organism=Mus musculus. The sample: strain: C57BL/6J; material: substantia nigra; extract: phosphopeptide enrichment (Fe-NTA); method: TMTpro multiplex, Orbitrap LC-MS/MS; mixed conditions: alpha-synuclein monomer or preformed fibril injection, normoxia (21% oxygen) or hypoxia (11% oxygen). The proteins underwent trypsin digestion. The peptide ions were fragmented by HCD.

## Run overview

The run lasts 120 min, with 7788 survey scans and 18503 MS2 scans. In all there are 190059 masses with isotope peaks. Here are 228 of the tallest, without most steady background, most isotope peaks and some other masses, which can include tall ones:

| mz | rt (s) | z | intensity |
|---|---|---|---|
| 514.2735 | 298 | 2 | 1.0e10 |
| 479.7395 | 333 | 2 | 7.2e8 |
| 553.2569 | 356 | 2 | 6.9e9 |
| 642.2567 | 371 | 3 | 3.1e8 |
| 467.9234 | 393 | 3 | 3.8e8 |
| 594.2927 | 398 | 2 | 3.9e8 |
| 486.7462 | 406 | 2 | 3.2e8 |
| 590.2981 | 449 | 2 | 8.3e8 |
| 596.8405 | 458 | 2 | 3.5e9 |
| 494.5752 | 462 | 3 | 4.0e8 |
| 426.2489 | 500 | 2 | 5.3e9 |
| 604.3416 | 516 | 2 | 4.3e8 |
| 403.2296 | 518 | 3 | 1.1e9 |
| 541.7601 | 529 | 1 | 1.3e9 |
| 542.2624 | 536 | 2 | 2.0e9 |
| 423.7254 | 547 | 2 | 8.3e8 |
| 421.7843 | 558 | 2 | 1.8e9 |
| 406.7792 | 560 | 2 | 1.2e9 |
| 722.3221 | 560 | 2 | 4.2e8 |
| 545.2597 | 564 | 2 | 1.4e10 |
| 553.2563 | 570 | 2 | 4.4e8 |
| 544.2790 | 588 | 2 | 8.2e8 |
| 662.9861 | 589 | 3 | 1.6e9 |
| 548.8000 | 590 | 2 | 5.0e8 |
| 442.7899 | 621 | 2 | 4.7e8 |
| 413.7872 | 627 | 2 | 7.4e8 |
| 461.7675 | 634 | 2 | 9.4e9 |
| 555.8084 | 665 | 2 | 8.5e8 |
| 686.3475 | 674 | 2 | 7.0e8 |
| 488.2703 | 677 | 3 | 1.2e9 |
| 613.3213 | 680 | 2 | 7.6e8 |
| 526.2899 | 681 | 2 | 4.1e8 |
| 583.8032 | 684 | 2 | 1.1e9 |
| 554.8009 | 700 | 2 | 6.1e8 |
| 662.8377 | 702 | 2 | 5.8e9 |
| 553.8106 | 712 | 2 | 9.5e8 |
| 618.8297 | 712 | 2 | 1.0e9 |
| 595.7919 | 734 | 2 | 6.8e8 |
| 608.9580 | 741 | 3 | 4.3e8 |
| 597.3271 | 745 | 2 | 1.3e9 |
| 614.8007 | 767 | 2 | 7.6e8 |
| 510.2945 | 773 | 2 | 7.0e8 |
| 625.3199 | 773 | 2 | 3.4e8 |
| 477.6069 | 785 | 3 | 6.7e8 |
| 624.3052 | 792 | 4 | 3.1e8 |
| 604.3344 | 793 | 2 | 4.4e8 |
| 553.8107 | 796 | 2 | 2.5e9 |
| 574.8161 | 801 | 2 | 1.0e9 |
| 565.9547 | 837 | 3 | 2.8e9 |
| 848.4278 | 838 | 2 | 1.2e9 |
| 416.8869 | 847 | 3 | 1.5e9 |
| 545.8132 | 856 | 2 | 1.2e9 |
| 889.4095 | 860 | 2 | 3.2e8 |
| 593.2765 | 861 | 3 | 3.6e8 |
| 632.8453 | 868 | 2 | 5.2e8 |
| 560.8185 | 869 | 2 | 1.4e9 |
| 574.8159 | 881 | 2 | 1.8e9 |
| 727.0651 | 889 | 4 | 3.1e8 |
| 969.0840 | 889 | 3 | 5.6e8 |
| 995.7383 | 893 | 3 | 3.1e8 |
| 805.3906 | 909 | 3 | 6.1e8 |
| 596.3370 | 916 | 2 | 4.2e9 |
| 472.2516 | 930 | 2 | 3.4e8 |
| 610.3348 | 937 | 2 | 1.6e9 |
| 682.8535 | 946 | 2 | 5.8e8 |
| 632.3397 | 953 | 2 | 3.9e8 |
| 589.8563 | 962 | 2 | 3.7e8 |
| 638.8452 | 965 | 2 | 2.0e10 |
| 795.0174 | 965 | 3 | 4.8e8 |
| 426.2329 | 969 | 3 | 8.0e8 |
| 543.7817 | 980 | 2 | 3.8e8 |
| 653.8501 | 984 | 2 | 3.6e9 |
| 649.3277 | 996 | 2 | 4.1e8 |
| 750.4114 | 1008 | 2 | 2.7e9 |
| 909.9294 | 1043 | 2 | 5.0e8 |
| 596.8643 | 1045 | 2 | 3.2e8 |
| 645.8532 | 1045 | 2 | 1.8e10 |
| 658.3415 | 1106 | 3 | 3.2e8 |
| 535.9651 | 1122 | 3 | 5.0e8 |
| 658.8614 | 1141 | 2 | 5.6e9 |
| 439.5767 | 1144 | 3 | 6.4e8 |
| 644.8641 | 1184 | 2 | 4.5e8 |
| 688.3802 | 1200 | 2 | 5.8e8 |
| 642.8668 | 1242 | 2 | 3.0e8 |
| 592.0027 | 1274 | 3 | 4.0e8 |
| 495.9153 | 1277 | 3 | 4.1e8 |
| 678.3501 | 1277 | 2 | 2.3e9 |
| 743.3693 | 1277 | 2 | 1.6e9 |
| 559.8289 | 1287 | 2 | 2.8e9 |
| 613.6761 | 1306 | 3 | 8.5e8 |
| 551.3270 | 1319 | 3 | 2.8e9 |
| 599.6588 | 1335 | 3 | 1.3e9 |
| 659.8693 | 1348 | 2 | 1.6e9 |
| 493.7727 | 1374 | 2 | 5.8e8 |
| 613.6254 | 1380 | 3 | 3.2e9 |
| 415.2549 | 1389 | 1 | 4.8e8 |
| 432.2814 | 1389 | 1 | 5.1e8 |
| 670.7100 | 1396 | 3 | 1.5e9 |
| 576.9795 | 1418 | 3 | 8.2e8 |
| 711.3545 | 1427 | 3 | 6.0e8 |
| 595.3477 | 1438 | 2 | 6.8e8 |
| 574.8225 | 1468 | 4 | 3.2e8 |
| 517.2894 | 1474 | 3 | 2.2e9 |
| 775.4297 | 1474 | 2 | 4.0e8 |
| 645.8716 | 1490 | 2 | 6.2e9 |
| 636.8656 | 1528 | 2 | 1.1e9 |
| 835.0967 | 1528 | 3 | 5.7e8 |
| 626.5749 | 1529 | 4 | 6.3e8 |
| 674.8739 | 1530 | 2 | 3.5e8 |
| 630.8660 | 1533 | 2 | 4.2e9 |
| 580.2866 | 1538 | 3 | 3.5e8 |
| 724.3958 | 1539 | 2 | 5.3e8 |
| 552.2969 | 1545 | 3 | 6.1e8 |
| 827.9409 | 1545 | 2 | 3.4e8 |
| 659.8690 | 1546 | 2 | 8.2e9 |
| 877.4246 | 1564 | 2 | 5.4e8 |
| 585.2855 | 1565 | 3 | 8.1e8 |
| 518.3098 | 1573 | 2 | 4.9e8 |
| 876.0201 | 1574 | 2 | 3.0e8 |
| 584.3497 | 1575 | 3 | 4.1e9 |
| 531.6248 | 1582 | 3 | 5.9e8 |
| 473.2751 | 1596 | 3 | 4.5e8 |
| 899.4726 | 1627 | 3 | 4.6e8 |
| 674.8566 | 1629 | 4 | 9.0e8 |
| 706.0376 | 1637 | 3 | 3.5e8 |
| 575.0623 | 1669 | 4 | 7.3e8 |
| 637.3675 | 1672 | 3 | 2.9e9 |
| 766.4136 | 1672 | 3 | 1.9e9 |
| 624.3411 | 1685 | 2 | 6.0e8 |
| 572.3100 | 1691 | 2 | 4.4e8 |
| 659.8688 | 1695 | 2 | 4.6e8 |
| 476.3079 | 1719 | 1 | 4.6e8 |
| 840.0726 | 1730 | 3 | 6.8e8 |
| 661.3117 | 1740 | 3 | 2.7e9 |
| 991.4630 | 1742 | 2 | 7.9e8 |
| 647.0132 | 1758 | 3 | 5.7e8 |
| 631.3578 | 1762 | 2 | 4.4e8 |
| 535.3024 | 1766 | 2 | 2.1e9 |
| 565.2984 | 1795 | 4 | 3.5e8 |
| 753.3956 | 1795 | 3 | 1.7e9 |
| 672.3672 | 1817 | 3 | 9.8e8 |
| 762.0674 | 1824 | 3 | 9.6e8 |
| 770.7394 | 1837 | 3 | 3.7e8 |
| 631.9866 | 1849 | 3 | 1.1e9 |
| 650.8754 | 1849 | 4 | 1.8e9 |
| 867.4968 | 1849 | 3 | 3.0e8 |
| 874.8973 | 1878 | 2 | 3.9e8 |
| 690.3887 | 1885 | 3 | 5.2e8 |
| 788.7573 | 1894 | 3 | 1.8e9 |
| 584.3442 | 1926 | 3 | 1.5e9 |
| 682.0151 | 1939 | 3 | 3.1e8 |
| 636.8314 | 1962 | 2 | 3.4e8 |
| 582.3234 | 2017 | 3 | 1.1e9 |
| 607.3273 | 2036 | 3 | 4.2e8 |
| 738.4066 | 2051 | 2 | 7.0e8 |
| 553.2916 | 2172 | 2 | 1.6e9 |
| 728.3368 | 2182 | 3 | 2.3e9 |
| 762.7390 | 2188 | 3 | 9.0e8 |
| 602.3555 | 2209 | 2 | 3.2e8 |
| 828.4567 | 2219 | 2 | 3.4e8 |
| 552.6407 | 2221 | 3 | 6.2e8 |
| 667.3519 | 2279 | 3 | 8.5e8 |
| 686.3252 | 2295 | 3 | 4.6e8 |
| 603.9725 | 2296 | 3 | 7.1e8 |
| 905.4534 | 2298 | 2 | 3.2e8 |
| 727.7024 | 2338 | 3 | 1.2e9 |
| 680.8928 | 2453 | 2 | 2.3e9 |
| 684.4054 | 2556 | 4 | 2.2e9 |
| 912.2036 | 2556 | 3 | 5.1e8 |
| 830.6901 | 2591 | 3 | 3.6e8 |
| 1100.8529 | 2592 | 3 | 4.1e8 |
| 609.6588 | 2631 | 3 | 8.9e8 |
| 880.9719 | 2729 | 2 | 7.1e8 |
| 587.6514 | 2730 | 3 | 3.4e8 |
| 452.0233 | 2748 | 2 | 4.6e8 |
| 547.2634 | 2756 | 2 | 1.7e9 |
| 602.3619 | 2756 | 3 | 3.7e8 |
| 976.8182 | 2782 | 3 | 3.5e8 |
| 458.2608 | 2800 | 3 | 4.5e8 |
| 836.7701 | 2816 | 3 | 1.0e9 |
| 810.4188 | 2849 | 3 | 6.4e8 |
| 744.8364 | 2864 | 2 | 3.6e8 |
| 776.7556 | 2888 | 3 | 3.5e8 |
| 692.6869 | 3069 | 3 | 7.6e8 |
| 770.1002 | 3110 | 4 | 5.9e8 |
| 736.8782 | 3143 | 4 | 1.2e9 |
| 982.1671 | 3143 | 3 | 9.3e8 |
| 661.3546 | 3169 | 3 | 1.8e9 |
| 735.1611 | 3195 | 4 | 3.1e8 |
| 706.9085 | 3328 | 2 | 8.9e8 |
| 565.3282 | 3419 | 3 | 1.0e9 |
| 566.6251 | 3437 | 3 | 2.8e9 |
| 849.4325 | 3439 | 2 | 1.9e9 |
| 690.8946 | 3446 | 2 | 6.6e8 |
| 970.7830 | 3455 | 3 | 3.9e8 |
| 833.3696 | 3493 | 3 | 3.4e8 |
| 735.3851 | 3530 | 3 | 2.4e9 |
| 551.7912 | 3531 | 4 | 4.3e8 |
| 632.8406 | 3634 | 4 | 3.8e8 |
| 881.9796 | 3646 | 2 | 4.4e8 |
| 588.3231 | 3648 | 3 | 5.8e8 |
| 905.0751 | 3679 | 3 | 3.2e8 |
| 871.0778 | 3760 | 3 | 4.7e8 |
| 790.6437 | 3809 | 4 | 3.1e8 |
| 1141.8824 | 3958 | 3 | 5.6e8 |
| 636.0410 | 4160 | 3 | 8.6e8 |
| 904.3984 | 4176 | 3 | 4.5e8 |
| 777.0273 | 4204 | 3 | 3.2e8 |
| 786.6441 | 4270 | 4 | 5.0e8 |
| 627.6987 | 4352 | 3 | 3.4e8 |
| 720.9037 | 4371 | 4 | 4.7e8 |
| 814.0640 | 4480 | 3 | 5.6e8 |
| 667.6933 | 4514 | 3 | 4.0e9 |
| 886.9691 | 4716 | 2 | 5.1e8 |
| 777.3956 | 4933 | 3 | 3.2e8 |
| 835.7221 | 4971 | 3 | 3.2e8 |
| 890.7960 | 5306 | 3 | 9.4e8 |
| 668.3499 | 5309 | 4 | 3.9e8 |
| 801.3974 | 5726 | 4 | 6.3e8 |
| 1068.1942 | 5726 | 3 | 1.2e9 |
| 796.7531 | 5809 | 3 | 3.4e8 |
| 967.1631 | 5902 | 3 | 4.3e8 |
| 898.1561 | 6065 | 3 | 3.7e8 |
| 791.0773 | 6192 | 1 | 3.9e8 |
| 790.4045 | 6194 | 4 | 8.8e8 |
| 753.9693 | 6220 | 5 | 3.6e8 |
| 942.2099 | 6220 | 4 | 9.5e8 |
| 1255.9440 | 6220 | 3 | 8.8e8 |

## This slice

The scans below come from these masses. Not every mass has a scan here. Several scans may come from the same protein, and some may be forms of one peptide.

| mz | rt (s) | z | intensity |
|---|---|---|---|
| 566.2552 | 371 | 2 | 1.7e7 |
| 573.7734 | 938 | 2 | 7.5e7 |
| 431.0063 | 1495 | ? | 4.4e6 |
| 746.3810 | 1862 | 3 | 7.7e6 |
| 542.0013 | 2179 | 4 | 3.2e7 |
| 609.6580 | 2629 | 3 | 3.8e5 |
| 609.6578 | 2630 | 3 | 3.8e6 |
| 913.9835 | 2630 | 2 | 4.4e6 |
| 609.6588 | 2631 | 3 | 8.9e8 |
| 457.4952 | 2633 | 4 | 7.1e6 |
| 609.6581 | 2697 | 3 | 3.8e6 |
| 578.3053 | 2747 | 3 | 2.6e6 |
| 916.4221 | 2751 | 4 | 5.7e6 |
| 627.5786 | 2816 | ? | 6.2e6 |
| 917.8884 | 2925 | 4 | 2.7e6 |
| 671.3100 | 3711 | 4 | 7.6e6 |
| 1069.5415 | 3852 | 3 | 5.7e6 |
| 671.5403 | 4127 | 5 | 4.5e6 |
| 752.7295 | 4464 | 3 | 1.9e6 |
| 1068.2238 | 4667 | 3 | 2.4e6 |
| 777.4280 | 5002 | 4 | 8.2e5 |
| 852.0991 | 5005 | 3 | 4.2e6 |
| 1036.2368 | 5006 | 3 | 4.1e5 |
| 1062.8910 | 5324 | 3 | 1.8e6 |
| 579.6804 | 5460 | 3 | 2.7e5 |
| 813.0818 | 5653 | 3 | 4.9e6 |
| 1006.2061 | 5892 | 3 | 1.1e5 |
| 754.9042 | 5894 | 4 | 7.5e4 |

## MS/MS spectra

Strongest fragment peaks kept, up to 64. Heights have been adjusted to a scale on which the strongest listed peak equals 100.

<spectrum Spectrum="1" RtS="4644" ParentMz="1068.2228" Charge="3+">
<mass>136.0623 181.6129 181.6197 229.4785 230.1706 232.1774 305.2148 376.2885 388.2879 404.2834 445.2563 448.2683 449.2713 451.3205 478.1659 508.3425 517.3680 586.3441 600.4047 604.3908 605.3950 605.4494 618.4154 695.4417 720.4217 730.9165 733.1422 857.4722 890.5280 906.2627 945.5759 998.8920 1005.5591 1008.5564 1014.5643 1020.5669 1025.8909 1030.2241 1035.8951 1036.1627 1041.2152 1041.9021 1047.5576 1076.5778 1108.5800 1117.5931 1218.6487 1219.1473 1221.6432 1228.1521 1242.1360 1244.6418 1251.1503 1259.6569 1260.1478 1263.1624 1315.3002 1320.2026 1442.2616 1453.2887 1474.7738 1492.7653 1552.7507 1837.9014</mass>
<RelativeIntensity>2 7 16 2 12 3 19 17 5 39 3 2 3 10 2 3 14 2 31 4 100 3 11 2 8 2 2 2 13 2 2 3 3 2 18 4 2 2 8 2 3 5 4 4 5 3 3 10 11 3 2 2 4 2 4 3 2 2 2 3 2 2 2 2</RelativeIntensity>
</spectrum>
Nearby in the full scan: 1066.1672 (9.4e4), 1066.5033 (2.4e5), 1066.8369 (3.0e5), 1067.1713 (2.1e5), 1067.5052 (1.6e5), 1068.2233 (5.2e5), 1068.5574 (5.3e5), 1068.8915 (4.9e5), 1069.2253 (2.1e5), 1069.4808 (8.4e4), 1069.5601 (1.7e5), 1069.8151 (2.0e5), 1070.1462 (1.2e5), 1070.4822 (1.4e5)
Ranked matches:
1. (+304.21)-VLTPTQVM(+15.99)NRPSS(+79.97)ISWDGLDPGK(+304.21), 55%
2. (+304.21)-VLTPTQVM(+15.99)NRPS(+79.97)SISWDGLDPGK(+304.21), 30%
3. (+304.21)-VLTPTQVM(+15.99)NRPSSIS(+79.97)WDGLDPGK(+304.21), 5%
The site of the modification is ambiguous.
Source protein: Phosphatidylethanolamine-binding protein 1 (Pebp1, P70296)
Identified fragments, assuming the first: 605.3950 [y(3)]; 404.2834 [b(1)]; 600.4047 [b(3)-H2O]; 305.2148 [whole tag]; 376.2885 [a(1)]; 517.3680 [b(2)]; 890.5280 [y(6)]; 618.4154 [b(3)]; 451.3205 [y(1)]; 720.4217 [y(4)]; 508.3425 [y(2)]; 1005.5591 [y(7)]; 857.4722 [b(13)-H3PO4^2+]; 730.9165 [b(10)^2+]

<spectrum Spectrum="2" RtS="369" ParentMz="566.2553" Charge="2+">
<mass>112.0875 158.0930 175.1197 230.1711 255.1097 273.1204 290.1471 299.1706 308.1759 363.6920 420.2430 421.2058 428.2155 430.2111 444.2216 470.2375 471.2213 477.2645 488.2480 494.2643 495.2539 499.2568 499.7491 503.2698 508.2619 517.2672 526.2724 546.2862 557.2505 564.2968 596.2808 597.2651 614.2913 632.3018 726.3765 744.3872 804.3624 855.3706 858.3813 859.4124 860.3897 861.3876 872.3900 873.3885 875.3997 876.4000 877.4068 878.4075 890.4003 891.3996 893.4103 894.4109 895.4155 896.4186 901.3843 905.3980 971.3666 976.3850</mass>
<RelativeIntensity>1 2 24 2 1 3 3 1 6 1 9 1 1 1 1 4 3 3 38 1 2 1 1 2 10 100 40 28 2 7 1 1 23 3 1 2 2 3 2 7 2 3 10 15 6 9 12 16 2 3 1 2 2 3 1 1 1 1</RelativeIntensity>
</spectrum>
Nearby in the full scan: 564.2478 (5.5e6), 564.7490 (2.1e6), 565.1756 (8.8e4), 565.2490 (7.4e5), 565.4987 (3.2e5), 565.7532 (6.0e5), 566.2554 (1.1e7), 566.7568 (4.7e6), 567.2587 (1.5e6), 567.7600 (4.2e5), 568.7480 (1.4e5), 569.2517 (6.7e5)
Ranked matches:
1. (+304.21)-DGS(+79.97)PTDR, 99%
Source protein: RELT-like protein 2 (Rell2, Q8BRJ3)
Identified fragments: 517.2672 [prec-H3PO4^2+]; 488.2480 [y(4)]; 546.2862 [b(3)-H3PO4]; 175.1197 [y(1)]; 614.2913 [y(6)-H3PO4]; 420.2430 [b(1)]; 859.4124 [b(6)-H3PO4]; 470.2375 [y(4)-H2O]; 290.1471 [y(2)]; 471.2213 [y(4)-NH3]; 273.1204 [y(2)-NH3]; 477.2645 [b(2)]; 557.2505 [prec-H2O^2+]; 744.3872 [b(5)-H3PO4]; 158.0930 [y(1)-NH3]; 112.0875 [Imm-R-NH3]

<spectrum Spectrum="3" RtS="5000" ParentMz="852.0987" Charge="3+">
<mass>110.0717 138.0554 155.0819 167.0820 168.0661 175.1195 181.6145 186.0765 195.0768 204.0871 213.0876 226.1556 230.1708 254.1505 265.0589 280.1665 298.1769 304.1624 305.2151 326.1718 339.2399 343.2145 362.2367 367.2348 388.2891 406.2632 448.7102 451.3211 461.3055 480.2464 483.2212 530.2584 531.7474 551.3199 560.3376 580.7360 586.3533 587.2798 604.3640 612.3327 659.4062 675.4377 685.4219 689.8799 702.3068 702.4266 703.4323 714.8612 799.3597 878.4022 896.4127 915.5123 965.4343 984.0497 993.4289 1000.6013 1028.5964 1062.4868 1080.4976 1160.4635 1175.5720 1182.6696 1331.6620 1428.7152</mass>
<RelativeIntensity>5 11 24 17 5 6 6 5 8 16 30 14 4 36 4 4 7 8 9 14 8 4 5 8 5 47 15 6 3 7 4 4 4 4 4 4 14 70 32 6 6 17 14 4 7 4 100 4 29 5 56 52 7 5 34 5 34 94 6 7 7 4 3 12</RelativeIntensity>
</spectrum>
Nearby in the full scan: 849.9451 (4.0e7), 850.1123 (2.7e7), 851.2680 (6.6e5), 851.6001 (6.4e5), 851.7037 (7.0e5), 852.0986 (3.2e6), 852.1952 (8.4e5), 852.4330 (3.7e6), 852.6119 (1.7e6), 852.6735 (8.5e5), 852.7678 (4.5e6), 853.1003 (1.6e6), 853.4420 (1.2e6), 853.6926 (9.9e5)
Ranked matches:
1. (+304.21)-TPTVPDLPGVLPS(+79.97)PPDGPEER, 99%
Source protein: Protein MTSS 1 (Mtss1, Q8R1S4)
Identified fragments: 703.4323 [b(4)]; 1062.4868 [y(10)-H3PO4]; 587.2798 [y(5)]; 896.4127 [y(8)]; 915.5123 [b(6)]; 406.2632 [b(1)]; 254.1505 [internal PGV]; 1028.5964 [b(7)]; 604.3640 [b(3)]; 213.0876 [internal PD]; 799.3597 [y(7)]; 155.0819 [internal PG]; 675.4377 [a(4)]; 448.7102 [y(8)^2+]; 685.4219 [b(4)-H2O]; 586.3533 [b(3)-H2O]; 326.1718 [internal PDL]; 1428.7152 [y(14)-H3PO4]; 305.2151 [whole tag]; 367.2348 [internal LPGV]; 304.1624 [y(2)]; 1160.4635 [y(10)]; 298.1769 [internal PTV]; 480.2464 [internal PDLPG]; 1175.5720 [y(11)-H3PO4]; 702.3068 [y(6)]; 965.4343 [y(9)-H3PO4]; 175.1195 [y(1)]; 878.4022 [y(8)-H2O]; 1000.6013 [a(7)]; 265.0589 [internal PS(+79.97)]; 531.7474 [y(10)-H3PO4^2+]; 530.2584 [y(4)]; 714.8612 [y(14)-H3PO4^2+]; 1182.6696 [b(9)]; 280.1665 [internal PTV-H2O]; 483.2212 [y(9)-H3PO4^2+]; 580.7360 [y(10)^2+]; 1331.6620 [y(13)-H3PO4]

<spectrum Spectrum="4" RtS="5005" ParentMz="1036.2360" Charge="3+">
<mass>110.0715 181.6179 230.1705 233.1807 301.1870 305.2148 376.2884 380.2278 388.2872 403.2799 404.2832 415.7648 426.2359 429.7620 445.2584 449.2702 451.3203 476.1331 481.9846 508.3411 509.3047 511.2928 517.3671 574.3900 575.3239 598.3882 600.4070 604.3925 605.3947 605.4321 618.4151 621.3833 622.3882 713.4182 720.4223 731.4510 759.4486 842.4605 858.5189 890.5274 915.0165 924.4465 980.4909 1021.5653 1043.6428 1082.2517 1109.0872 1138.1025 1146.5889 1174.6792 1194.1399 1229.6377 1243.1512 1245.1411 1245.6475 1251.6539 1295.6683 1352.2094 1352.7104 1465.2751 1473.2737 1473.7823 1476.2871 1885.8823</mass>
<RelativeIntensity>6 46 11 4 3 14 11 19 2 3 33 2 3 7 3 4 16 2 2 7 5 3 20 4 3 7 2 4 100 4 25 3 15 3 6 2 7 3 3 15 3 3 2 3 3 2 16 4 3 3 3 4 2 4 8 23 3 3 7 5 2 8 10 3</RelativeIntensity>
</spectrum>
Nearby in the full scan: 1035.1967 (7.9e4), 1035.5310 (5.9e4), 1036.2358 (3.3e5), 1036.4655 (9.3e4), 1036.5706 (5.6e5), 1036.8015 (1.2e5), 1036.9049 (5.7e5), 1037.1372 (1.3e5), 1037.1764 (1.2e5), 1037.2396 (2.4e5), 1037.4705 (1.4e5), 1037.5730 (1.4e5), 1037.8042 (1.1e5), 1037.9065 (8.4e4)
Ranked matches:
1. (+304.21)-VLTPTQVMNRPSSISWDGLDPGK(+304.21), 99%
Source protein: Phosphatidylethanolamine-binding protein 1 (Pebp1, P70296)
Identified fragments: 605.3947 [y(3)]; 404.2832 [b(1)]; 618.4151 [b(3)]; 1251.6539 [b(20)^2+]; 517.3671 [b(2)]; 451.3203 [y(1)]; 1109.0872 [b(17)^2+]; 890.5274 [y(6)]; 305.2148 [whole tag]; 376.2884 [a(1)]; 1245.6475 [y(20)^2+ iso1]; 508.3411 [y(2)]; 1352.7104 [y(22)^2+ iso1]; 720.4223 [y(4)]; 1245.1411 [y(20)^2+]; 1174.6792 [b(8)]; 426.2359 [internal PTQV]; 915.0165 [b(14)^2+]; 1194.1399 [b(19)^2+]; 1043.6428 [b(7)]; 1295.6683 [y(21)^2+]; 1352.2094 [y(22)^2+]; 1243.1512 [b(20)-NH3^2+]; 600.4070 [b(3)-H2O]

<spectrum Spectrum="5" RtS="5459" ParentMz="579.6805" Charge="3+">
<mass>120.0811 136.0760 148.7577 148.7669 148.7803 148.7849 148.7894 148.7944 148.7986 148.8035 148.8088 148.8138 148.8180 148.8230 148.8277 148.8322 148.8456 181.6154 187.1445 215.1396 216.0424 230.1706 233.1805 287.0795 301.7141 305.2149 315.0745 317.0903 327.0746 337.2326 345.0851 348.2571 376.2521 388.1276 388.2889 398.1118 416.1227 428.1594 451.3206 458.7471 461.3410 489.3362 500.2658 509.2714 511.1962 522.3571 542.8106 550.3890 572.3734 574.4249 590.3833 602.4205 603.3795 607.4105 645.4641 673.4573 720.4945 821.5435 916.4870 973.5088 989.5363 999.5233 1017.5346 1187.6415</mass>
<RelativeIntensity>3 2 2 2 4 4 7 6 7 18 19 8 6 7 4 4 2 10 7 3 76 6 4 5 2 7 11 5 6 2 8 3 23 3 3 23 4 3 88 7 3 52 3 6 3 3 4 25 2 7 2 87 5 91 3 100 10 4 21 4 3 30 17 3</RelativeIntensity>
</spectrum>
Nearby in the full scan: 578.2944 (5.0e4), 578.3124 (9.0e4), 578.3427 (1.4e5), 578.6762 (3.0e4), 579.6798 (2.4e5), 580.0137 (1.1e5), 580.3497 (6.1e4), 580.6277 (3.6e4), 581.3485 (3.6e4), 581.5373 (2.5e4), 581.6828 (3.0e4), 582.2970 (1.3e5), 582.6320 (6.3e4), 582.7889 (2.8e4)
Ranked matches:
1. (+304.21)-LM(+15.99)THVDLGVK(+304.21), 90%
Source protein: Chaperone Ric-8B (Ric8b, Q80XE1)
Identified fragments: 607.4105 [y(3)]; 451.3206 [y(1)]; 999.5233 [b(6)-H2O]; 550.3890 [y(2)]; 1017.5346 [b(6)]; 720.4945 [y(4)]; 305.2149 [whole tag]; 509.2714 [b(6)^2+]; 500.2658 [b(6)-H2O^2+]; 989.5363 [a(6)]; 1187.6415 [b(8)]; 590.3833 [y(3)-NH3]

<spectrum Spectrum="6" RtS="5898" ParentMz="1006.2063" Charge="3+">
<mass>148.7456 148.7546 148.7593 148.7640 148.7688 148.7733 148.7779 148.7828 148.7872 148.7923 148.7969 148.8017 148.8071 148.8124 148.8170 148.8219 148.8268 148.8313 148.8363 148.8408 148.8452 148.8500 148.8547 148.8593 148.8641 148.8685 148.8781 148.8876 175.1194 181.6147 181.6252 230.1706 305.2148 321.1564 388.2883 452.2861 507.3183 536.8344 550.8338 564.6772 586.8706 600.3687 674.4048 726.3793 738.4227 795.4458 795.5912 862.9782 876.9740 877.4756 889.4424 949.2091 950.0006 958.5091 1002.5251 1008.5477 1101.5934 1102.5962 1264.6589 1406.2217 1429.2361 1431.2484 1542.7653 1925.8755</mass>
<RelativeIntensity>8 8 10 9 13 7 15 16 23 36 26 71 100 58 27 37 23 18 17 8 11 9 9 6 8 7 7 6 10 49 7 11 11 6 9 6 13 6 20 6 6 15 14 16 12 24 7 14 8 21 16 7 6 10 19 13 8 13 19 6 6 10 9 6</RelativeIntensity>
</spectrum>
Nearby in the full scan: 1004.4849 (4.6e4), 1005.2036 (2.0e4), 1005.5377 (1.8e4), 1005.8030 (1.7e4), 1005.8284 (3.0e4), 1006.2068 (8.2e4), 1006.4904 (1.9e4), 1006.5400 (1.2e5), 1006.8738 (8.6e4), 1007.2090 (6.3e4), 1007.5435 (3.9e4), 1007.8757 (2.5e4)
Ranked matches:
1. (+304.21)-FK(+304.21)ESVFENYYVIYSSTLYR, 99%
Source protein: Fibroblast growth factor 12 (Fgf12, P61329)
Identified fragments: 795.4458 [b(8)^2+]; 550.8338 [b(4)^2+]; 1002.5251 [y(8)]; 1264.6589 [y(10)]; 889.4424 [y(7)]; 726.3793 [y(6)]; 600.3687 [b(5)^2+]; 507.3183 [b(3)^2+]; 738.4227 [b(7)^2+]; 305.2148 [whole tag]; 175.1194 [y(1)]; 958.5091 [b(10)^2+]; 1101.5934 [y(9)]; 876.9740 [b(9)^2+]; 321.1564 [y(2)-NH3]; 950.0006 [b(10)-NH3^2+]; 452.2861 [b(1)]

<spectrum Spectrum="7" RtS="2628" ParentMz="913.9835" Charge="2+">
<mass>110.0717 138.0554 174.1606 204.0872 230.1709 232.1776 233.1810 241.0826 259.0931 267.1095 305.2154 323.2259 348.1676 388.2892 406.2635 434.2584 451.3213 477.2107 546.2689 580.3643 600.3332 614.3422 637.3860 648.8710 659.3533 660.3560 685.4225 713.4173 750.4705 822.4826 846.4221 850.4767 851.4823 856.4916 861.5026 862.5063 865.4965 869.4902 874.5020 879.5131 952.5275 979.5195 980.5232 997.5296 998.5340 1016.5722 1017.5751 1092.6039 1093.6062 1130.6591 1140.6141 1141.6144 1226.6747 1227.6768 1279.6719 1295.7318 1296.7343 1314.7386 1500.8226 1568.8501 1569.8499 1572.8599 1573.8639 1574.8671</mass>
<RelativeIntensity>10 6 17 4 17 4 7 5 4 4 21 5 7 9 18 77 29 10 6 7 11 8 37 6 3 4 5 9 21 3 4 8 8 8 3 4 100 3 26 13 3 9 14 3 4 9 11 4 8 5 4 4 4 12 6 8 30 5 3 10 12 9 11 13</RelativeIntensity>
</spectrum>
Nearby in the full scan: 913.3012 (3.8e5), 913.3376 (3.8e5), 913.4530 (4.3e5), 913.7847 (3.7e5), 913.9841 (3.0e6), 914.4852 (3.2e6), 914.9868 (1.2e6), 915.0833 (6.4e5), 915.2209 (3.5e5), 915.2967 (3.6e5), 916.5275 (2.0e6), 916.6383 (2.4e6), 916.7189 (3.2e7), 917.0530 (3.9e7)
Ranked matches:
1. (+304.21)-EPS(+79.97)LHEIGEK(+304.21), 99%
Source protein: Fibroblast growth factor 12 (Fgf12, P61329)
Identified fragments: 434.2584 [b(1)]; 637.3860 [y(3)]; 451.3213 [y(1)]; 750.4705 [y(4)]; 305.2154 [whole tag]; 406.2635 [a(1)]; 879.5131 [y(5)]; 600.3332 [b(3)-H3PO4]; 110.0717 [Imm-H]; 1016.5722 [y(6)]; 713.4173 [b(4)-H3PO4]; 979.5195 [b(6)-H3PO4]; 851.4823 [b(5)-H3PO4 iso1]; 1295.7318 [y(9)-H3PO4]; 850.4767 [b(5)-H3PO4]; 580.3643 [y(2)]; 1092.6039 [b(7)-H3PO4]; 862.5063 [y(5)-H2O iso1]; 861.5026 [y(5)-H2O]

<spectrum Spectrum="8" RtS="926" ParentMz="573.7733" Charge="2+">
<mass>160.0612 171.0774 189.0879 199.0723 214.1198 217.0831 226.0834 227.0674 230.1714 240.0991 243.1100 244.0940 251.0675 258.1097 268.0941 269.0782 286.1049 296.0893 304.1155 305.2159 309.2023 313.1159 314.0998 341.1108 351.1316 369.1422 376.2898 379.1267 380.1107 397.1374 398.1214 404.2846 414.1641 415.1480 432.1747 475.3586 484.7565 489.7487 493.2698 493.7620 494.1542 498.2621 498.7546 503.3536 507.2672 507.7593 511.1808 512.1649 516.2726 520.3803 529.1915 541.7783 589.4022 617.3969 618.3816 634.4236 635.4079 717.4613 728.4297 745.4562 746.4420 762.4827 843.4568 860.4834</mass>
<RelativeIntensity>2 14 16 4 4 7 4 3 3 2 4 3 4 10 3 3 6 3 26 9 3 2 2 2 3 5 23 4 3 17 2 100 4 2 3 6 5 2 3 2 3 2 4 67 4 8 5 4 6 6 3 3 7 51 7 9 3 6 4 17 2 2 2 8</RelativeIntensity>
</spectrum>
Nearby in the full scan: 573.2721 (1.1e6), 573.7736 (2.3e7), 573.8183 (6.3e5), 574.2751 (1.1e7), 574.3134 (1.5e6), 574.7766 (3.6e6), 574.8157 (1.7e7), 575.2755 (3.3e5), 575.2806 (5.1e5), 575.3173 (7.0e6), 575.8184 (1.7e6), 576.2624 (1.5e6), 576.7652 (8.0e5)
Ranked matches:
1. (+304.21)-VVNQDS(+79.97)T, 70%
2. (+304.21)-VVNQDST(+79.97), 30%
The site of the modification is ambiguous.
Source protein: Fibroblast growth factor 12 (Fgf12, P61329)
Identified fragments, assuming the first: 404.2846 [b(1)]; 503.3536 [b(2)]; 617.3969 [b(3)]; 304.1155 [y(3)-H3PO4]; 376.2898 [a(1)]; 745.4562 [b(4)]; 189.0879 [y(2)-H3PO4]; 305.2159 [whole tag]; 860.4834 [b(5)]; 589.4022 [a(3)]; 475.3586 [a(2)]; 717.4613 [a(4)]; 243.1100 [internal NQ]; 214.1198 [internal VN]; 728.4297 [b(4)-NH3]; 244.0940 [internal QD]; 432.1747 [y(4)-H3PO4]; 843.4568 [b(5)-NH3]

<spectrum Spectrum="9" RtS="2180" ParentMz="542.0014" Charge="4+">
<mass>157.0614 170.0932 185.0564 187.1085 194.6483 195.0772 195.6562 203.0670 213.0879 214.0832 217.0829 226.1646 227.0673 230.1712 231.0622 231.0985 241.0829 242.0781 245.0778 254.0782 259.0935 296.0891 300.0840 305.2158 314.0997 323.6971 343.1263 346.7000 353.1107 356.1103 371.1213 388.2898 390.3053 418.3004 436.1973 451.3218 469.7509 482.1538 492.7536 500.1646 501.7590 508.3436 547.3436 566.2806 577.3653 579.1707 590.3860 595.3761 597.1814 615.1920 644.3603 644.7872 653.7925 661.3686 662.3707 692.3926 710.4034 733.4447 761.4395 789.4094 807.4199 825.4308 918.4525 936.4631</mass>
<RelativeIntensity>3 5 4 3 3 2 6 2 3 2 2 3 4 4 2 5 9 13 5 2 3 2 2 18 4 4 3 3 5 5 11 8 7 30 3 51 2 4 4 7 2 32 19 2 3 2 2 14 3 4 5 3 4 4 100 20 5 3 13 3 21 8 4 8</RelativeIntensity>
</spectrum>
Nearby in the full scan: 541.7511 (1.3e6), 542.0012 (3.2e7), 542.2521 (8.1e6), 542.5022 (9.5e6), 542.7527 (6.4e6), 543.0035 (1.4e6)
Ranked matches: not identified

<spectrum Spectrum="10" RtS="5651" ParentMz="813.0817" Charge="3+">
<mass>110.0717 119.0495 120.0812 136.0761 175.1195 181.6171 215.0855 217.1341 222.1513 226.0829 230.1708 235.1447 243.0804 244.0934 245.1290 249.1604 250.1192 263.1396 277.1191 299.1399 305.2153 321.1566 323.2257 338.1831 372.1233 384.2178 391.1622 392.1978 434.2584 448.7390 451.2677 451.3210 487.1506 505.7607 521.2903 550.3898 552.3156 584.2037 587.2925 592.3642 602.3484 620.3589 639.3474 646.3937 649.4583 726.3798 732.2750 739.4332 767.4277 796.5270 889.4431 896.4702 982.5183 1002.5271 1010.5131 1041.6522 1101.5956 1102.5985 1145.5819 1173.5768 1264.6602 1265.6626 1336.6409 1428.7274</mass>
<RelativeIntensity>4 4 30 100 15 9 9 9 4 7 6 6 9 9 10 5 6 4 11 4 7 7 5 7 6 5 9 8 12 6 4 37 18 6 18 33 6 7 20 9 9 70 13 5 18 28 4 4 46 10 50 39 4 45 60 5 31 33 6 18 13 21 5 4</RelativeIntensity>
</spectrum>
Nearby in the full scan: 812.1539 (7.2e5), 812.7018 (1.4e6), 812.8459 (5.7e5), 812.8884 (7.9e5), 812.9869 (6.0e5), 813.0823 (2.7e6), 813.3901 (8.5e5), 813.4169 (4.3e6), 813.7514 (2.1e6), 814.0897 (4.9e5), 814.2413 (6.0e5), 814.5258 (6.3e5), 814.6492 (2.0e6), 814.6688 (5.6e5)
Against scan 6, this peptide measures about 579.37 Da lighter. The peaks in common include scan 6's y(1), y(6), y(7), y(8), y(9) and y(10).
Ranked matches:
1. (+304.21)-ESVFENYYVIYSSTLYR, 99%
Source protein: Fibroblast growth factor 12 (Fgf12, P61329)
Identified fragments: 136.0761 [Imm-Y]; 620.3589 [b(3)]; 1010.5131 [b(6)]; 889.4431 [y(7)]; 767.4277 [b(4)]; 1002.5271 [y(8)]; 896.4702 [b(5)]; 1102.5985 [y(9) iso1]; 1101.5956 [y(9)]; 120.0812 [Imm-F]; 726.3798 [y(6)]; 1173.5768 [b(7)]; 521.2903 [b(2)]; 175.1195 [y(1)]; 1264.6602 [y(10)]; 639.3474 [y(5)]; 434.2584 [b(1)]; 277.1191 [internal FE]; 592.3642 [a(3)]; 391.1622 [internal FEN]; 602.3484 [b(3)-H2O]; 244.0934 [internal EN]; 321.1566 [y(2)-NH3]; 338.1831 [y(2)]; 226.0829 [internal EN-H2O]; 305.2153 [whole tag]; 552.3156 [y(4)]; 235.1447 [internal YV-CO]; 1145.5819 [a(7)]; 1336.6409 [b(8)]; 451.2677 [y(3)]; 982.5183 [a(6)]; 739.4332 [a(4)]; 263.1396 [internal YV]

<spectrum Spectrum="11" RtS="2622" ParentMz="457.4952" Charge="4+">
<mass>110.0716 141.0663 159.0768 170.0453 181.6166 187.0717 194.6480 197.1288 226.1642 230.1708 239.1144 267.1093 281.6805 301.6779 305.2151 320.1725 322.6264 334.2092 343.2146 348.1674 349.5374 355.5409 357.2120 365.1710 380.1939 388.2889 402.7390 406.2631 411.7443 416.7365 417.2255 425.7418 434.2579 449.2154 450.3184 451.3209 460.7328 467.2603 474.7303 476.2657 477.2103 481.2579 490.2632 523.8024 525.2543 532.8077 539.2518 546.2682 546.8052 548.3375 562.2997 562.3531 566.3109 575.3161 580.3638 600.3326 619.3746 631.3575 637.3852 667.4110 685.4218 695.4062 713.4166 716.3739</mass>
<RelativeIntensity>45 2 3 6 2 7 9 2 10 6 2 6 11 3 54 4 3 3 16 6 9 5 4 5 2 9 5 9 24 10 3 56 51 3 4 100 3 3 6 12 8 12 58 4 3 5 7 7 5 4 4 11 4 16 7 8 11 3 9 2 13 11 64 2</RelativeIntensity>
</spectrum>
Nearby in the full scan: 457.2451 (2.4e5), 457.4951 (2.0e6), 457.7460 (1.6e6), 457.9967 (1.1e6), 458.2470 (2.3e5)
Same neutral mass as scan 7, at another charge and at about the same time. The peaks in common include that scan's b(1), y(1), y(2) and y(3).
Ranked matches:
1. (+304.21)-EPS(+79.97)LHEIGEK(+304.21), 99%
Source protein: Fibroblast growth factor 12 (Fgf12, P61329)
Identified fragments: 451.3209 [y(1)]; 713.4166 [b(4)-H3PO4]; 490.2632 [b(6)-H3PO4^2+]; 425.7418 [b(5)-H3PO4^2+]; 305.2151 [whole tag]; 434.2579 [b(1)]; 110.0716 [Imm-H]; 575.3161 [b(8)-H3PO4^2+]; 562.3531 [y(2)-H2O]; 281.6805 [y(2)-H2O^2+]; 619.3746 [y(3)-H2O]; 226.1642 [y(1)^2+]; 406.2631 [a(1)]; 637.3852 [y(3)]; 600.3326 [b(3)-H3PO4]; 580.3638 [y(2)]; 187.0717 [internal GE]; 539.2518 [b(6)^2+]; 267.1093 [internal HE]; 474.7303 [b(5)^2+]; 546.8052 [b(7)-H3PO4^2+]; 159.0768 [internal GE-CO]; 239.1144 [internal HE-CO]; 380.1939 [internal LHE]

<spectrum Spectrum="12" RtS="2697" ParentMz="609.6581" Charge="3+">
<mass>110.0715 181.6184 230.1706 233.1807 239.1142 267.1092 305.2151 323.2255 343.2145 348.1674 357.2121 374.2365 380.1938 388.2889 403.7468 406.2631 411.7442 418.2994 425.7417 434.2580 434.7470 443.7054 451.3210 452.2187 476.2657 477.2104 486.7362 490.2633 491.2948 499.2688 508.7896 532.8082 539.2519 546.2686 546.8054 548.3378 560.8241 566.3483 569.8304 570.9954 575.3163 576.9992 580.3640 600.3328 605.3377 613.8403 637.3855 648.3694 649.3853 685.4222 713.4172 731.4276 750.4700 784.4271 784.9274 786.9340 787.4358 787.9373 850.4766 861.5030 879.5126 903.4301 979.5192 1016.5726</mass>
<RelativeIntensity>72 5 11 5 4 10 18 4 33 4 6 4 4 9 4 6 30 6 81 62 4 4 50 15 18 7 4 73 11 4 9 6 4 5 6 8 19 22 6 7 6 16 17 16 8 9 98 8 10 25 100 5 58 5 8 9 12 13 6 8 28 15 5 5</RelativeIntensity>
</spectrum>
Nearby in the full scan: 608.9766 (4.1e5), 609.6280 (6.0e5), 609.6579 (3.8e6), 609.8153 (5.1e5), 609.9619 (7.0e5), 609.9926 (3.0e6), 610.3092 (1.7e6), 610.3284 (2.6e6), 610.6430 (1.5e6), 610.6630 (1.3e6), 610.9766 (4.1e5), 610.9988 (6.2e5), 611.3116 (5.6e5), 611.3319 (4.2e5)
The same neutral mass as scan 7, in a different charge state. Recurring here: scan 7's b(1), y(1), y(2), y(3), y(4), y(5) and y(6).
Ranked matches:
1. (+304.21)-EPS(+79.97)LHEIGEK(+304.21), 99%
Source protein: Fibroblast growth factor 12 (Fgf12, P61329)
Identified fragments: 713.4172 [b(4)-H3PO4]; 637.3855 [y(3)]; 425.7417 [b(5)-H3PO4^2+]; 490.2633 [b(6)-H3PO4^2+]; 110.0715 [Imm-H]; 434.2580 [b(1)]; 750.4700 [y(4)]; 451.3210 [y(1)]; 879.5126 [y(5)]; 305.2151 [whole tag]; 580.3640 [y(2)]; 576.9992 [prec-H3PO4^3+]; 600.3328 [b(3)-H3PO4]; 267.1092 [internal HE]; 508.7896 [y(6)^2+]; 861.5030 [y(5)-H2O]; 648.3694 [y(9)-H3PO4^2+]; 406.2631 [a(1)]; 546.8054 [b(7)-H3PO4^2+]; 575.3163 [b(8)-H3PO4^2+]; 850.4766 [b(5)-H3PO4]; 1016.5726 [y(6)]; 979.5192 [b(6)-H3PO4]; 239.1142 [internal HE-CO]; 380.1938 [internal LHE]; 539.2519 [b(6)^2+]

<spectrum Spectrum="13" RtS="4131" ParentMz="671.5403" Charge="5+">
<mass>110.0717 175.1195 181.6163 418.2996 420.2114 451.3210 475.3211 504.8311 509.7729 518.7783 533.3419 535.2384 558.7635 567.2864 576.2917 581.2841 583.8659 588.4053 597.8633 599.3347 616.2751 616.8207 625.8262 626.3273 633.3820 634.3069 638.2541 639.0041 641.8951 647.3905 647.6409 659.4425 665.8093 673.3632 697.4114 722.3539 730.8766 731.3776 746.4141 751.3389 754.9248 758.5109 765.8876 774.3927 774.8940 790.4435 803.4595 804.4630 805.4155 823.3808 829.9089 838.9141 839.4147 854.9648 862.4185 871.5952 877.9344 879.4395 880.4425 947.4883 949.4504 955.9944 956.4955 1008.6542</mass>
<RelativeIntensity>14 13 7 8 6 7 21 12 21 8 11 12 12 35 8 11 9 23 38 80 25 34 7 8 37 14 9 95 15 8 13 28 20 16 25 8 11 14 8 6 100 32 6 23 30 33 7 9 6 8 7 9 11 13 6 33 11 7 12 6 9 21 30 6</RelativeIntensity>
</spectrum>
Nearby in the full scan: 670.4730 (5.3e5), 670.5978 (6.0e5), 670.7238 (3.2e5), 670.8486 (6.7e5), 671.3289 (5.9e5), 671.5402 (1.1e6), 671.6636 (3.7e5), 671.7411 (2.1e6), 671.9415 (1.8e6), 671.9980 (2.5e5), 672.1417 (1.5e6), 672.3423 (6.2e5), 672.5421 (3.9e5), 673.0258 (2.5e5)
Ranked matches:
1. (+304.21)-LGIAVIHGEAQDAESDLVDGRHS(+79.97)PPMVR, 99%
Source protein: Phosphoribosyl pyrophosphate synthase-associated protein 2 (Prpsap2, Q8R574)
Identified fragments: 754.9248 [b(12)^2+]; 599.3347 [y(5)]; 597.8633 [b(9)^2+]; 633.3820 [b(10)^2+]; 567.2864 [y(10)-H3PO4^2+]; 616.8207 [y(11)-H3PO4^2+]; 871.5952 [b(6)]; 790.4435 [b(13)^2+]; 758.5109 [b(5)]; 956.4955 [b(16)^2+ iso1]; 774.8940 [y(14)-H3PO4^2+ iso1]; 659.4425 [b(4)]; 616.2751 [y(10)^2+]; 697.4114 [b(11)^2+]; 774.3927 [y(14)-H3PO4^2+]; 588.4053 [b(3)]; 955.9944 [b(16)^2+]; 475.3211 [b(2)]; 509.7729 [y(9)-H3PO4^2+]; 665.8093 [y(11)^2+]; 673.3632 [y(12)-H3PO4^2+]; 731.3776 [y(13)-H3PO4^2+ iso1]; 110.0717 [Imm-H]; 175.1195 [y(1)]; 854.9648 [b(14)^2+]; 504.8311 [b(7)^2+]; 558.7635 [y(9)^2+]; 839.4147 [y(15)-H3PO4^2+ iso1]; 533.3419 [b(8)^2+]; 730.8766 [y(13)-H3PO4^2+]; 838.9141 [y(15)-H3PO4^2+]; 746.4141 [b(12)-NH3^2+]; 418.2996 [b(1)]; 722.3539 [y(12)^2+]; 823.3808 [y(14)^2+]; 805.4155 [y(7)-H3PO4]; 947.4883 [b(16)-NH3^2+]; 1008.6542 [b(7)]

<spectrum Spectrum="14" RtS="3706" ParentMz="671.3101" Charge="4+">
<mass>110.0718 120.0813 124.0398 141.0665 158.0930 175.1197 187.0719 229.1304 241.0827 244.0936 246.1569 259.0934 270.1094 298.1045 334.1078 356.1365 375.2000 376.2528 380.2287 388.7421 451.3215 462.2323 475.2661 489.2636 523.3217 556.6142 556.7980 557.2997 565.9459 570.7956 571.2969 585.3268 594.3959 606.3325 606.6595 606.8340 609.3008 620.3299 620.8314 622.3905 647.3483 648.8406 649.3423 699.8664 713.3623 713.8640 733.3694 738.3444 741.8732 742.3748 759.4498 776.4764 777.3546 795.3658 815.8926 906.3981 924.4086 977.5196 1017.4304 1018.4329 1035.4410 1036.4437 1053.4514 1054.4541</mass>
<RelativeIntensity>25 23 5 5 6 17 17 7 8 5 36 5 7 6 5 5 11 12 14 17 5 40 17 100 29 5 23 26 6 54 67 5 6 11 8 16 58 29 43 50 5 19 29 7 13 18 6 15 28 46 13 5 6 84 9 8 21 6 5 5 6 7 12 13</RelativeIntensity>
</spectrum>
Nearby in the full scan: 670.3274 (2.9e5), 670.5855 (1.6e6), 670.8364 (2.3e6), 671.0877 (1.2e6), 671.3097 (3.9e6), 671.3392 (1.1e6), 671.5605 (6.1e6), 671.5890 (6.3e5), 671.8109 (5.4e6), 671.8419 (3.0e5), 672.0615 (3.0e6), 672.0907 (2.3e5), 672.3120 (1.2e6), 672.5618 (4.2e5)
Ranked matches: none found

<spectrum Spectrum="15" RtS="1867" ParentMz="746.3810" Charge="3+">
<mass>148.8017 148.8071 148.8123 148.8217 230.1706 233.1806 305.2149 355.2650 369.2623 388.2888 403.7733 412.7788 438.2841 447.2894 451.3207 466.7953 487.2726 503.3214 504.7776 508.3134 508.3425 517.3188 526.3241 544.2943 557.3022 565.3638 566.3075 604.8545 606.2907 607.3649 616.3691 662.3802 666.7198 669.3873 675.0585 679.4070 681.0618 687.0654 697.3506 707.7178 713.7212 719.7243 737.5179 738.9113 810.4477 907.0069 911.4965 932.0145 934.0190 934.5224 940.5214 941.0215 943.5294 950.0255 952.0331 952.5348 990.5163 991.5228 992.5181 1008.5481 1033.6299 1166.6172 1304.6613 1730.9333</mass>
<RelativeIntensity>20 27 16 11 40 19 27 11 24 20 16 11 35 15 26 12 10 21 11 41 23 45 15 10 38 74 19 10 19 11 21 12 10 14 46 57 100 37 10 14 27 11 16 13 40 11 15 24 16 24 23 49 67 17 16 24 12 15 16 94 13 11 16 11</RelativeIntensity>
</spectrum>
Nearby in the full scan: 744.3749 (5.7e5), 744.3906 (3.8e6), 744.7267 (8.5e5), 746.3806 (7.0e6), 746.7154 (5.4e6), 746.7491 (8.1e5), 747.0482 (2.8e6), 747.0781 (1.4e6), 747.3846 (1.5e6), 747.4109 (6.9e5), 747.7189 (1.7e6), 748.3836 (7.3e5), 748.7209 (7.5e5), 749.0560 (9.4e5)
Ranked matches:
1. (+304.21)-K(+304.21)S(+79.97)S(+79.97)GTPTMNGGK(+304.21), 75%
2. (+304.21)-K(+304.21)SS(+79.97)GT(+79.97)PTMNGGK(+304.21), 15%
3. (+304.21)-K(+304.21)S(+79.97)SGT(+79.97)PTMNGGK(+304.21), 10%
The site of the modification is ambiguous.
Source protein: Fibroblast growth factor 12 (Fgf12, P61329)
Identified fragments, assuming the first: 1008.5481 [y(7)]; 565.3638 [y(3)]; 679.4070 [y(4)]; 810.4477 [y(5)]; 713.7212 [prec-H3PO4^3+]; 305.2149 [whole tag]; 451.3207 [y(1)]; 369.2623 [b(1)^2+]; 508.3425 [y(2)]; 606.2907 [b(5)-H2O^2+]; 566.3075 [b(5)-H3PO4^2+]; 992.5181 [y(7)-NH3 iso1]; 403.7733 [b(2)-H3PO4^2+]; 737.5179 [b(1)]; 991.5228 [y(7)-NH3]; 911.4965 [y(6)]; 662.3802 [y(4)-NH3]; 504.7776 [y(7)^2+]; 1166.6172 [y(9)]; 487.2726 [b(3)-H3PO4^2+]

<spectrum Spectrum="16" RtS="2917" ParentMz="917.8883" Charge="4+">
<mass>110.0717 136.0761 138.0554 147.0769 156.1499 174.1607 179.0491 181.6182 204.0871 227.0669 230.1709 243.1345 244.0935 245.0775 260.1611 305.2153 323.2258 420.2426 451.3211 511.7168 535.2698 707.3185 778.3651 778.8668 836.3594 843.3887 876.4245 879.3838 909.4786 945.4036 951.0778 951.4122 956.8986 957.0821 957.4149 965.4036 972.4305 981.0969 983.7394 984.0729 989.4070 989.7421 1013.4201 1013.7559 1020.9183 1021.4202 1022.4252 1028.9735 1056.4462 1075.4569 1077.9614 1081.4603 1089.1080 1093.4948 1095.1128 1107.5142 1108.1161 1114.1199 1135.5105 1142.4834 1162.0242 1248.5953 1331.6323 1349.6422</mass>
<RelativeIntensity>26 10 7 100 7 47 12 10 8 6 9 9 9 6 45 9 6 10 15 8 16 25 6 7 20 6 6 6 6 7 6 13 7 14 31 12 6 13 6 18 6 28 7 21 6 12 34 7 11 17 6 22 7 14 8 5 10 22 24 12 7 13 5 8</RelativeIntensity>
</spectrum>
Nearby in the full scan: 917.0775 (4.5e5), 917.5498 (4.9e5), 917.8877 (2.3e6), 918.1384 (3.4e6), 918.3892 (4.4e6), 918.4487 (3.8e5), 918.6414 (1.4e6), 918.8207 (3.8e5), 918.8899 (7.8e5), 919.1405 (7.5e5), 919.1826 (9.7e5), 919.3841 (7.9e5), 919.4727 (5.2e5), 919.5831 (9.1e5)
Ranked matches:
1. (+304.21)-DDGDEEGLLTHS(+79.97)EEELEHSQDTDAEDGALQ, 95%
Source protein: RNA-binding protein Raly (Raly, Q64012)
Identified fragments: 147.0769 [y(1)]; 260.1611 [y(2)]; 1022.4252 [b(7)]; 110.0717 [Imm-H]; 707.3185 [b(4)]; 1135.5105 [b(8)]; 836.3594 [b(5)]; 535.2698 [b(2)]; 1248.5953 [b(9)]; 965.4036 [b(6)]; 1021.4202 [b(15)^2+ iso1]; 420.2426 [b(1)]; 244.0935 [internal QD]; 305.2153 [whole tag]; 243.1345 [y(2)-NH3]; 1349.6422 [b(10)]; 778.8668 [b(12)-H3PO4^2+ iso1]; 879.3838 [y(16)^2+]; 1020.9183 [b(15)^2+]; 989.4070 [b(23)^3+]; 778.3651 [b(12)-H3PO4^2+]; 245.0775 [internal DE]; 227.0669 [internal DE-H2O]; 1331.6323 [b(10)-H2O]; 1107.5142 [a(8)]

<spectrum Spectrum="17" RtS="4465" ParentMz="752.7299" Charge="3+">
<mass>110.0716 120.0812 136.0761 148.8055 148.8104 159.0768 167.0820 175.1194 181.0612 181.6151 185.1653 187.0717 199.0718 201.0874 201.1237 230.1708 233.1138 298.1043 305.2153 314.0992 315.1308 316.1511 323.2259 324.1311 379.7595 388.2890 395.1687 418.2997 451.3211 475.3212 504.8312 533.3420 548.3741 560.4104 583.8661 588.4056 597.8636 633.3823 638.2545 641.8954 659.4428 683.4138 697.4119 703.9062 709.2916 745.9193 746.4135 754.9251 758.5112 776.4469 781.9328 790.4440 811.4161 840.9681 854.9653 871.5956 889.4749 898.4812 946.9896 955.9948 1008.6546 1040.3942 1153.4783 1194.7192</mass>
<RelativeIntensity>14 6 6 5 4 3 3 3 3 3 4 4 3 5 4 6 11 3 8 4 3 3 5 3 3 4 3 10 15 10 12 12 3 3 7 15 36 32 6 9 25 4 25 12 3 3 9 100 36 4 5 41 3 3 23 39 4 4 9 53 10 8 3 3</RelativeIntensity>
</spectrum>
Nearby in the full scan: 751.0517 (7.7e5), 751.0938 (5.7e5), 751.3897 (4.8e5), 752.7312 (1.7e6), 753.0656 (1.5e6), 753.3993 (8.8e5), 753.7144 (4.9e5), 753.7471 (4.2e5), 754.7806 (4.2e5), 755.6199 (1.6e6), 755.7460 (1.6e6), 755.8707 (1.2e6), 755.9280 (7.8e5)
Against scan 13, this peptide measures about 1097.50 Da lighter. Recurring here: scan 13's b(8)^2+, b(9)^2+, b(10)^2+, b(11)^2+, b(12)^2+, b(13)^2+, b(14)^2+ and b(16)^2+.
Ranked matches:
1. (+304.21)-LGIAVIHGEAQDAESDLVD, 99%
Source protein: Phosphoribosyl pyrophosphate synthase-associated protein 2 (Prpsap2, Q8R574)
Identified fragments: 754.9251 [b(12)^2+]; 955.9948 [b(16)^2+]; 790.4440 [b(13)^2+]; 871.5956 [b(6)]; 758.5112 [b(5)]; 597.8636 [b(9)^2+]; 633.3823 [b(10)^2+]; 659.4428 [b(4)]; 697.4119 [b(11)^2+]; 854.9653 [b(14)^2+]; 588.4056 [b(3)]; 110.0716 [Imm-H]; 533.3420 [b(8)^2+]; 504.8312 [b(7)^2+]; 233.1138 [y(2)]; 475.3212 [b(2)]; 1008.6546 [b(7)]; 418.2997 [b(1)]; 946.9896 [b(16)-H2O^2+]; 746.4135 [b(12)-NH3^2+]; 305.2153 [whole tag]; 781.9328 [b(13)-NH3^2+]; 201.0874 [internal EA]; 898.4812 [b(15)^2+]; 187.0717 [internal GE]; 889.4749 [b(15)-H2O^2+]; 1194.7192 [b(9)]; 560.4104 [a(3)]; 315.1308 [internal AQD]; 324.1311 [internal HGE]; 316.1511 [internal SDL]; 395.1687 [internal HGEA]; 745.9193 [b(12)-H2O^2+]; 159.0768 [internal GE-CO]

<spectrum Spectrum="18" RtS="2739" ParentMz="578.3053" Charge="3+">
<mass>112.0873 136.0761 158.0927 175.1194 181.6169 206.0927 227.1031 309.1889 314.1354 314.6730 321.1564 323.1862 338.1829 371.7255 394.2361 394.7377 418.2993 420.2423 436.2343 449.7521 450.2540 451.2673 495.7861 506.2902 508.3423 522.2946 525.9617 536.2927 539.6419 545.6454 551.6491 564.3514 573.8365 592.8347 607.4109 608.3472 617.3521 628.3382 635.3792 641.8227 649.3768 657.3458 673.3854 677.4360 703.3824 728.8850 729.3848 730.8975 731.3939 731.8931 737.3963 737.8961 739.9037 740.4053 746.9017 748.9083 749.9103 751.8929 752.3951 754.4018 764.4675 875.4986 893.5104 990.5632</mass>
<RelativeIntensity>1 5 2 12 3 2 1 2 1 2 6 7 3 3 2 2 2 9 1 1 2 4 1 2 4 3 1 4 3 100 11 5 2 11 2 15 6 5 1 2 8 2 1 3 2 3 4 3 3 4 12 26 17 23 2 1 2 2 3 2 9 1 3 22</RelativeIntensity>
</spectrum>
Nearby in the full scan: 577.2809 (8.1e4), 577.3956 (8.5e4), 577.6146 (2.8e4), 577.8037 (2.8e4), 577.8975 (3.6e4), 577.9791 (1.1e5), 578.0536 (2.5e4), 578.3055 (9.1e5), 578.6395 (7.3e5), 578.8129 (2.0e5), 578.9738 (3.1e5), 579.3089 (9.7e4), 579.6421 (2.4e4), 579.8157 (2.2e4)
Ranked matches:
1. (+304.21)-DS(+79.97)RPESIIIYR, 99%
Source protein: Transmembrane protein 169 (Tmem169, Q8BG50)
Identified fragments: 545.6454 [prec-H3PO4^3+]; 990.5632 [y(8)]; 608.3472 [y(10)-H3PO4^2+]; 175.1194 [y(1)]; 592.8347 [b(8)-H3PO4^2+]; 764.4675 [y(6)]; 420.2423 [b(1)]; 649.3768 [b(9)-H3PO4^2+]; 323.1862 [b(3)-H3PO4^2+]; 321.1564 [y(2)-NH3]; 564.3514 [y(4)]; 136.0761 [Imm-Y]; 536.2927 [b(7)-H3PO4^2+]; 451.2673 [y(3)]; 677.4360 [y(5)]; 893.5104 [y(7)]; 338.1829 [y(2)]; 158.0927 [y(1)-NH3]; 573.8365 [y(9)^2+]; 641.8227 [b(8)^2+]; 227.1031 [internal PE]; 875.4986 [y(7)-H2O]; 112.0873 [Imm-R-NH3]; 436.2343 [b(5)-H3PO4^2+]; 495.7861 [y(8)^2+]; 314.1354 [internal PES]

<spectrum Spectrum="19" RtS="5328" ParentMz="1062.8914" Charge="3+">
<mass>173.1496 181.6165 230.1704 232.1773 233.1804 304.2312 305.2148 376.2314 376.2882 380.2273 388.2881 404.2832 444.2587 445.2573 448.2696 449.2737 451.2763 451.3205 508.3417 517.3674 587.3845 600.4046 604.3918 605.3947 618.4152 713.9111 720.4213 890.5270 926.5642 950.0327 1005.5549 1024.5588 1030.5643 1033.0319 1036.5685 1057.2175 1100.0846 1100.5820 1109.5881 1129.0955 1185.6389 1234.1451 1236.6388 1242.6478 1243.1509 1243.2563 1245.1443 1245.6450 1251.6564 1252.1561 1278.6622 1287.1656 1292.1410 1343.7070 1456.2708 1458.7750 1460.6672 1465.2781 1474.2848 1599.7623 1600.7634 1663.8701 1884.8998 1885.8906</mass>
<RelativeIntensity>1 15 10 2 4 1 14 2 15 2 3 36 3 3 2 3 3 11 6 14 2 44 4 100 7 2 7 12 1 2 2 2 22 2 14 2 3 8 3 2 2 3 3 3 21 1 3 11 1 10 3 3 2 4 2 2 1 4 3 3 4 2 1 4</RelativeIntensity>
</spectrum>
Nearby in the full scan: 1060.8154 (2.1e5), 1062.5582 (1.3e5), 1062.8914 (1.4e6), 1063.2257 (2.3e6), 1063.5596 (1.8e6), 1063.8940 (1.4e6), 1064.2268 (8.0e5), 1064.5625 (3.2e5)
Against scan 4, this peptide measures about 79.97 Da heavier. Recurring here: that scan's b(1), b(2), y(1), y(2), y(3), y(4), y(6) and y(20)^2+.
Ranked matches:
1. (+304.21)-VLT(+79.97)PTQVMNRPSSISWDGLDPGK(+304.21), 60%
2. (+304.21)-VLTPT(+79.97)QVMNRPSSISWDGLDPGK(+304.21), 35%
The site of the modification is ambiguous.
Source protein: Phosphatidylethanolamine-binding protein 1 (Pebp1, P70296)
Identified fragments, assuming the first: 605.3947 [y(3)]; 600.4046 [b(3)-H3PO4]; 404.2832 [b(1)]; 376.2882 [a(1)]; 517.3674 [b(2)]; 305.2148 [whole tag]; 890.5270 [y(6)]; 451.3205 [y(1)]; 720.4213 [y(4)]; 508.3417 [y(2)]; 1100.0846 [b(17)-H3PO4^2+]; 1236.6388 [b(8)-H2O]; 1278.6622 [y(9)]; 1242.6478 [b(20)-H3PO4^2+]; 1245.1443 [y(20)^2+]; 1057.2175 [prec-NH3^3+]; 587.3845 [y(3)-H2O]; 1005.5549 [y(7)]; 713.9111 [b(10)-H3PO4^2+]; 926.5642 [b(6)-H3PO4]

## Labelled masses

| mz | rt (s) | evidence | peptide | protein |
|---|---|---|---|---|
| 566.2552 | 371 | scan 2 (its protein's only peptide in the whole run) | (+304.21)-DGS(+79.97)PTDR | Rell2 (rests on one peptide) |
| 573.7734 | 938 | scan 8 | (+304.21)-VVNQDS(+79.97)T (site uncertain) | Fgf12 |
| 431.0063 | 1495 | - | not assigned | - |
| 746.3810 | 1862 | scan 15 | (+304.21)-K(+304.21)S(+79.97)S(+79.97)GTPTMNGGK(+304.21) (site uncertain) | Fgf12 |
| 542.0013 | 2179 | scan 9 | not assigned | - |
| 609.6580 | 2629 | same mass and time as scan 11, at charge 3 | (+304.21)-EPS(+79.97)LHEIGEK(+304.21) | Fgf12 |
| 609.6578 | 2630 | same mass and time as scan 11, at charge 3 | (+304.21)-EPS(+79.97)LHEIGEK(+304.21) | Fgf12 |
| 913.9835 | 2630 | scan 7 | (+304.21)-EPS(+79.97)LHEIGEK(+304.21) | Fgf12 |
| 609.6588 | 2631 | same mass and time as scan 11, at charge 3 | (+304.21)-EPS(+79.97)LHEIGEK(+304.21) | Fgf12 |
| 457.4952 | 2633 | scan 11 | (+304.21)-EPS(+79.97)LHEIGEK(+304.21) | Fgf12 |
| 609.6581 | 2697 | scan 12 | (+304.21)-EPS(+79.97)LHEIGEK(+304.21) | Fgf12 |
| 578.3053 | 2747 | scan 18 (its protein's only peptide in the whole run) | (+304.21)-DS(+79.97)RPESIIIYR | Tmem169 (rests on one peptide) |
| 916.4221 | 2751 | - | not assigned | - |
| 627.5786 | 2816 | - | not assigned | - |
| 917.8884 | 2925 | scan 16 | (+304.21)-DDGDEEGLLTHS(+79.97)EEELEHSQDTDAEDGALQ | Raly |
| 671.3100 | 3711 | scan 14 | not assigned | - |
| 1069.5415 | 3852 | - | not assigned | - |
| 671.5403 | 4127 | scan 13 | (+304.21)-LGIAVIHGEAQDAESDLVDGRHS(+79.97)PPMVR | Prpsap2 |
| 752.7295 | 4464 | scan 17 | (+304.21)-LGIAVIHGEAQDAESDLVD | Prpsap2 |
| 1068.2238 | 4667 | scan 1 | (+304.21)-VLTPTQVM(+15.99)NRPSS(+79.97)ISWDGLDPGK(+304.21) (site uncertain) | Pebp1 |
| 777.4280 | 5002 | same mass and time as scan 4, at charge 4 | (+304.21)-VLTPTQVMNRPSSISWDGLDPGK(+304.21) | Pebp1 |
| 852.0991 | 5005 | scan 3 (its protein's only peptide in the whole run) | (+304.21)-TPTVPDLPGVLPS(+79.97)PPDGPEER | Mtss1 (rests on one peptide) |
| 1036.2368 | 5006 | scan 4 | (+304.21)-VLTPTQVMNRPSSISWDGLDPGK(+304.21) | Pebp1 |
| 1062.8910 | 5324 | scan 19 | (+304.21)-VLT(+79.97)PTQVMNRPSSISWDGLDPGK(+304.21) (site uncertain) | Pebp1 |
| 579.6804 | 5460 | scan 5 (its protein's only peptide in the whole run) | (+304.21)-LM(+15.99)THVDLGVK(+304.21) | Ric8b (rests on one peptide) |
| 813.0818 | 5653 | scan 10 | (+304.21)-ESVFENYYVIYSSTLYR | Fgf12 |
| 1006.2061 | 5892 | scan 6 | (+304.21)-FK(+304.21)ESVFENYYVIYSSTLYR | Fgf12 |
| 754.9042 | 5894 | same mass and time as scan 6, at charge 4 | (+304.21)-FK(+304.21)ESVFENYYVIYSSTLYR | Fgf12 |

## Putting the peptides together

- Scans 6, 7, 8, 10, 11, 12 and 15: 5 peptides of Fibroblast growth factor 12 (Fgf12, P61329). These scans cover residues 147-165, 210-219 and 225-243 of its 243 residues.
- Scans 13 and 17: 2 peptides of Phosphoribosyl pyrophosphate synthase-associated protein 2 (Prpsap2, Q8R574). These scans cover residues 205-232 of its 369 residues.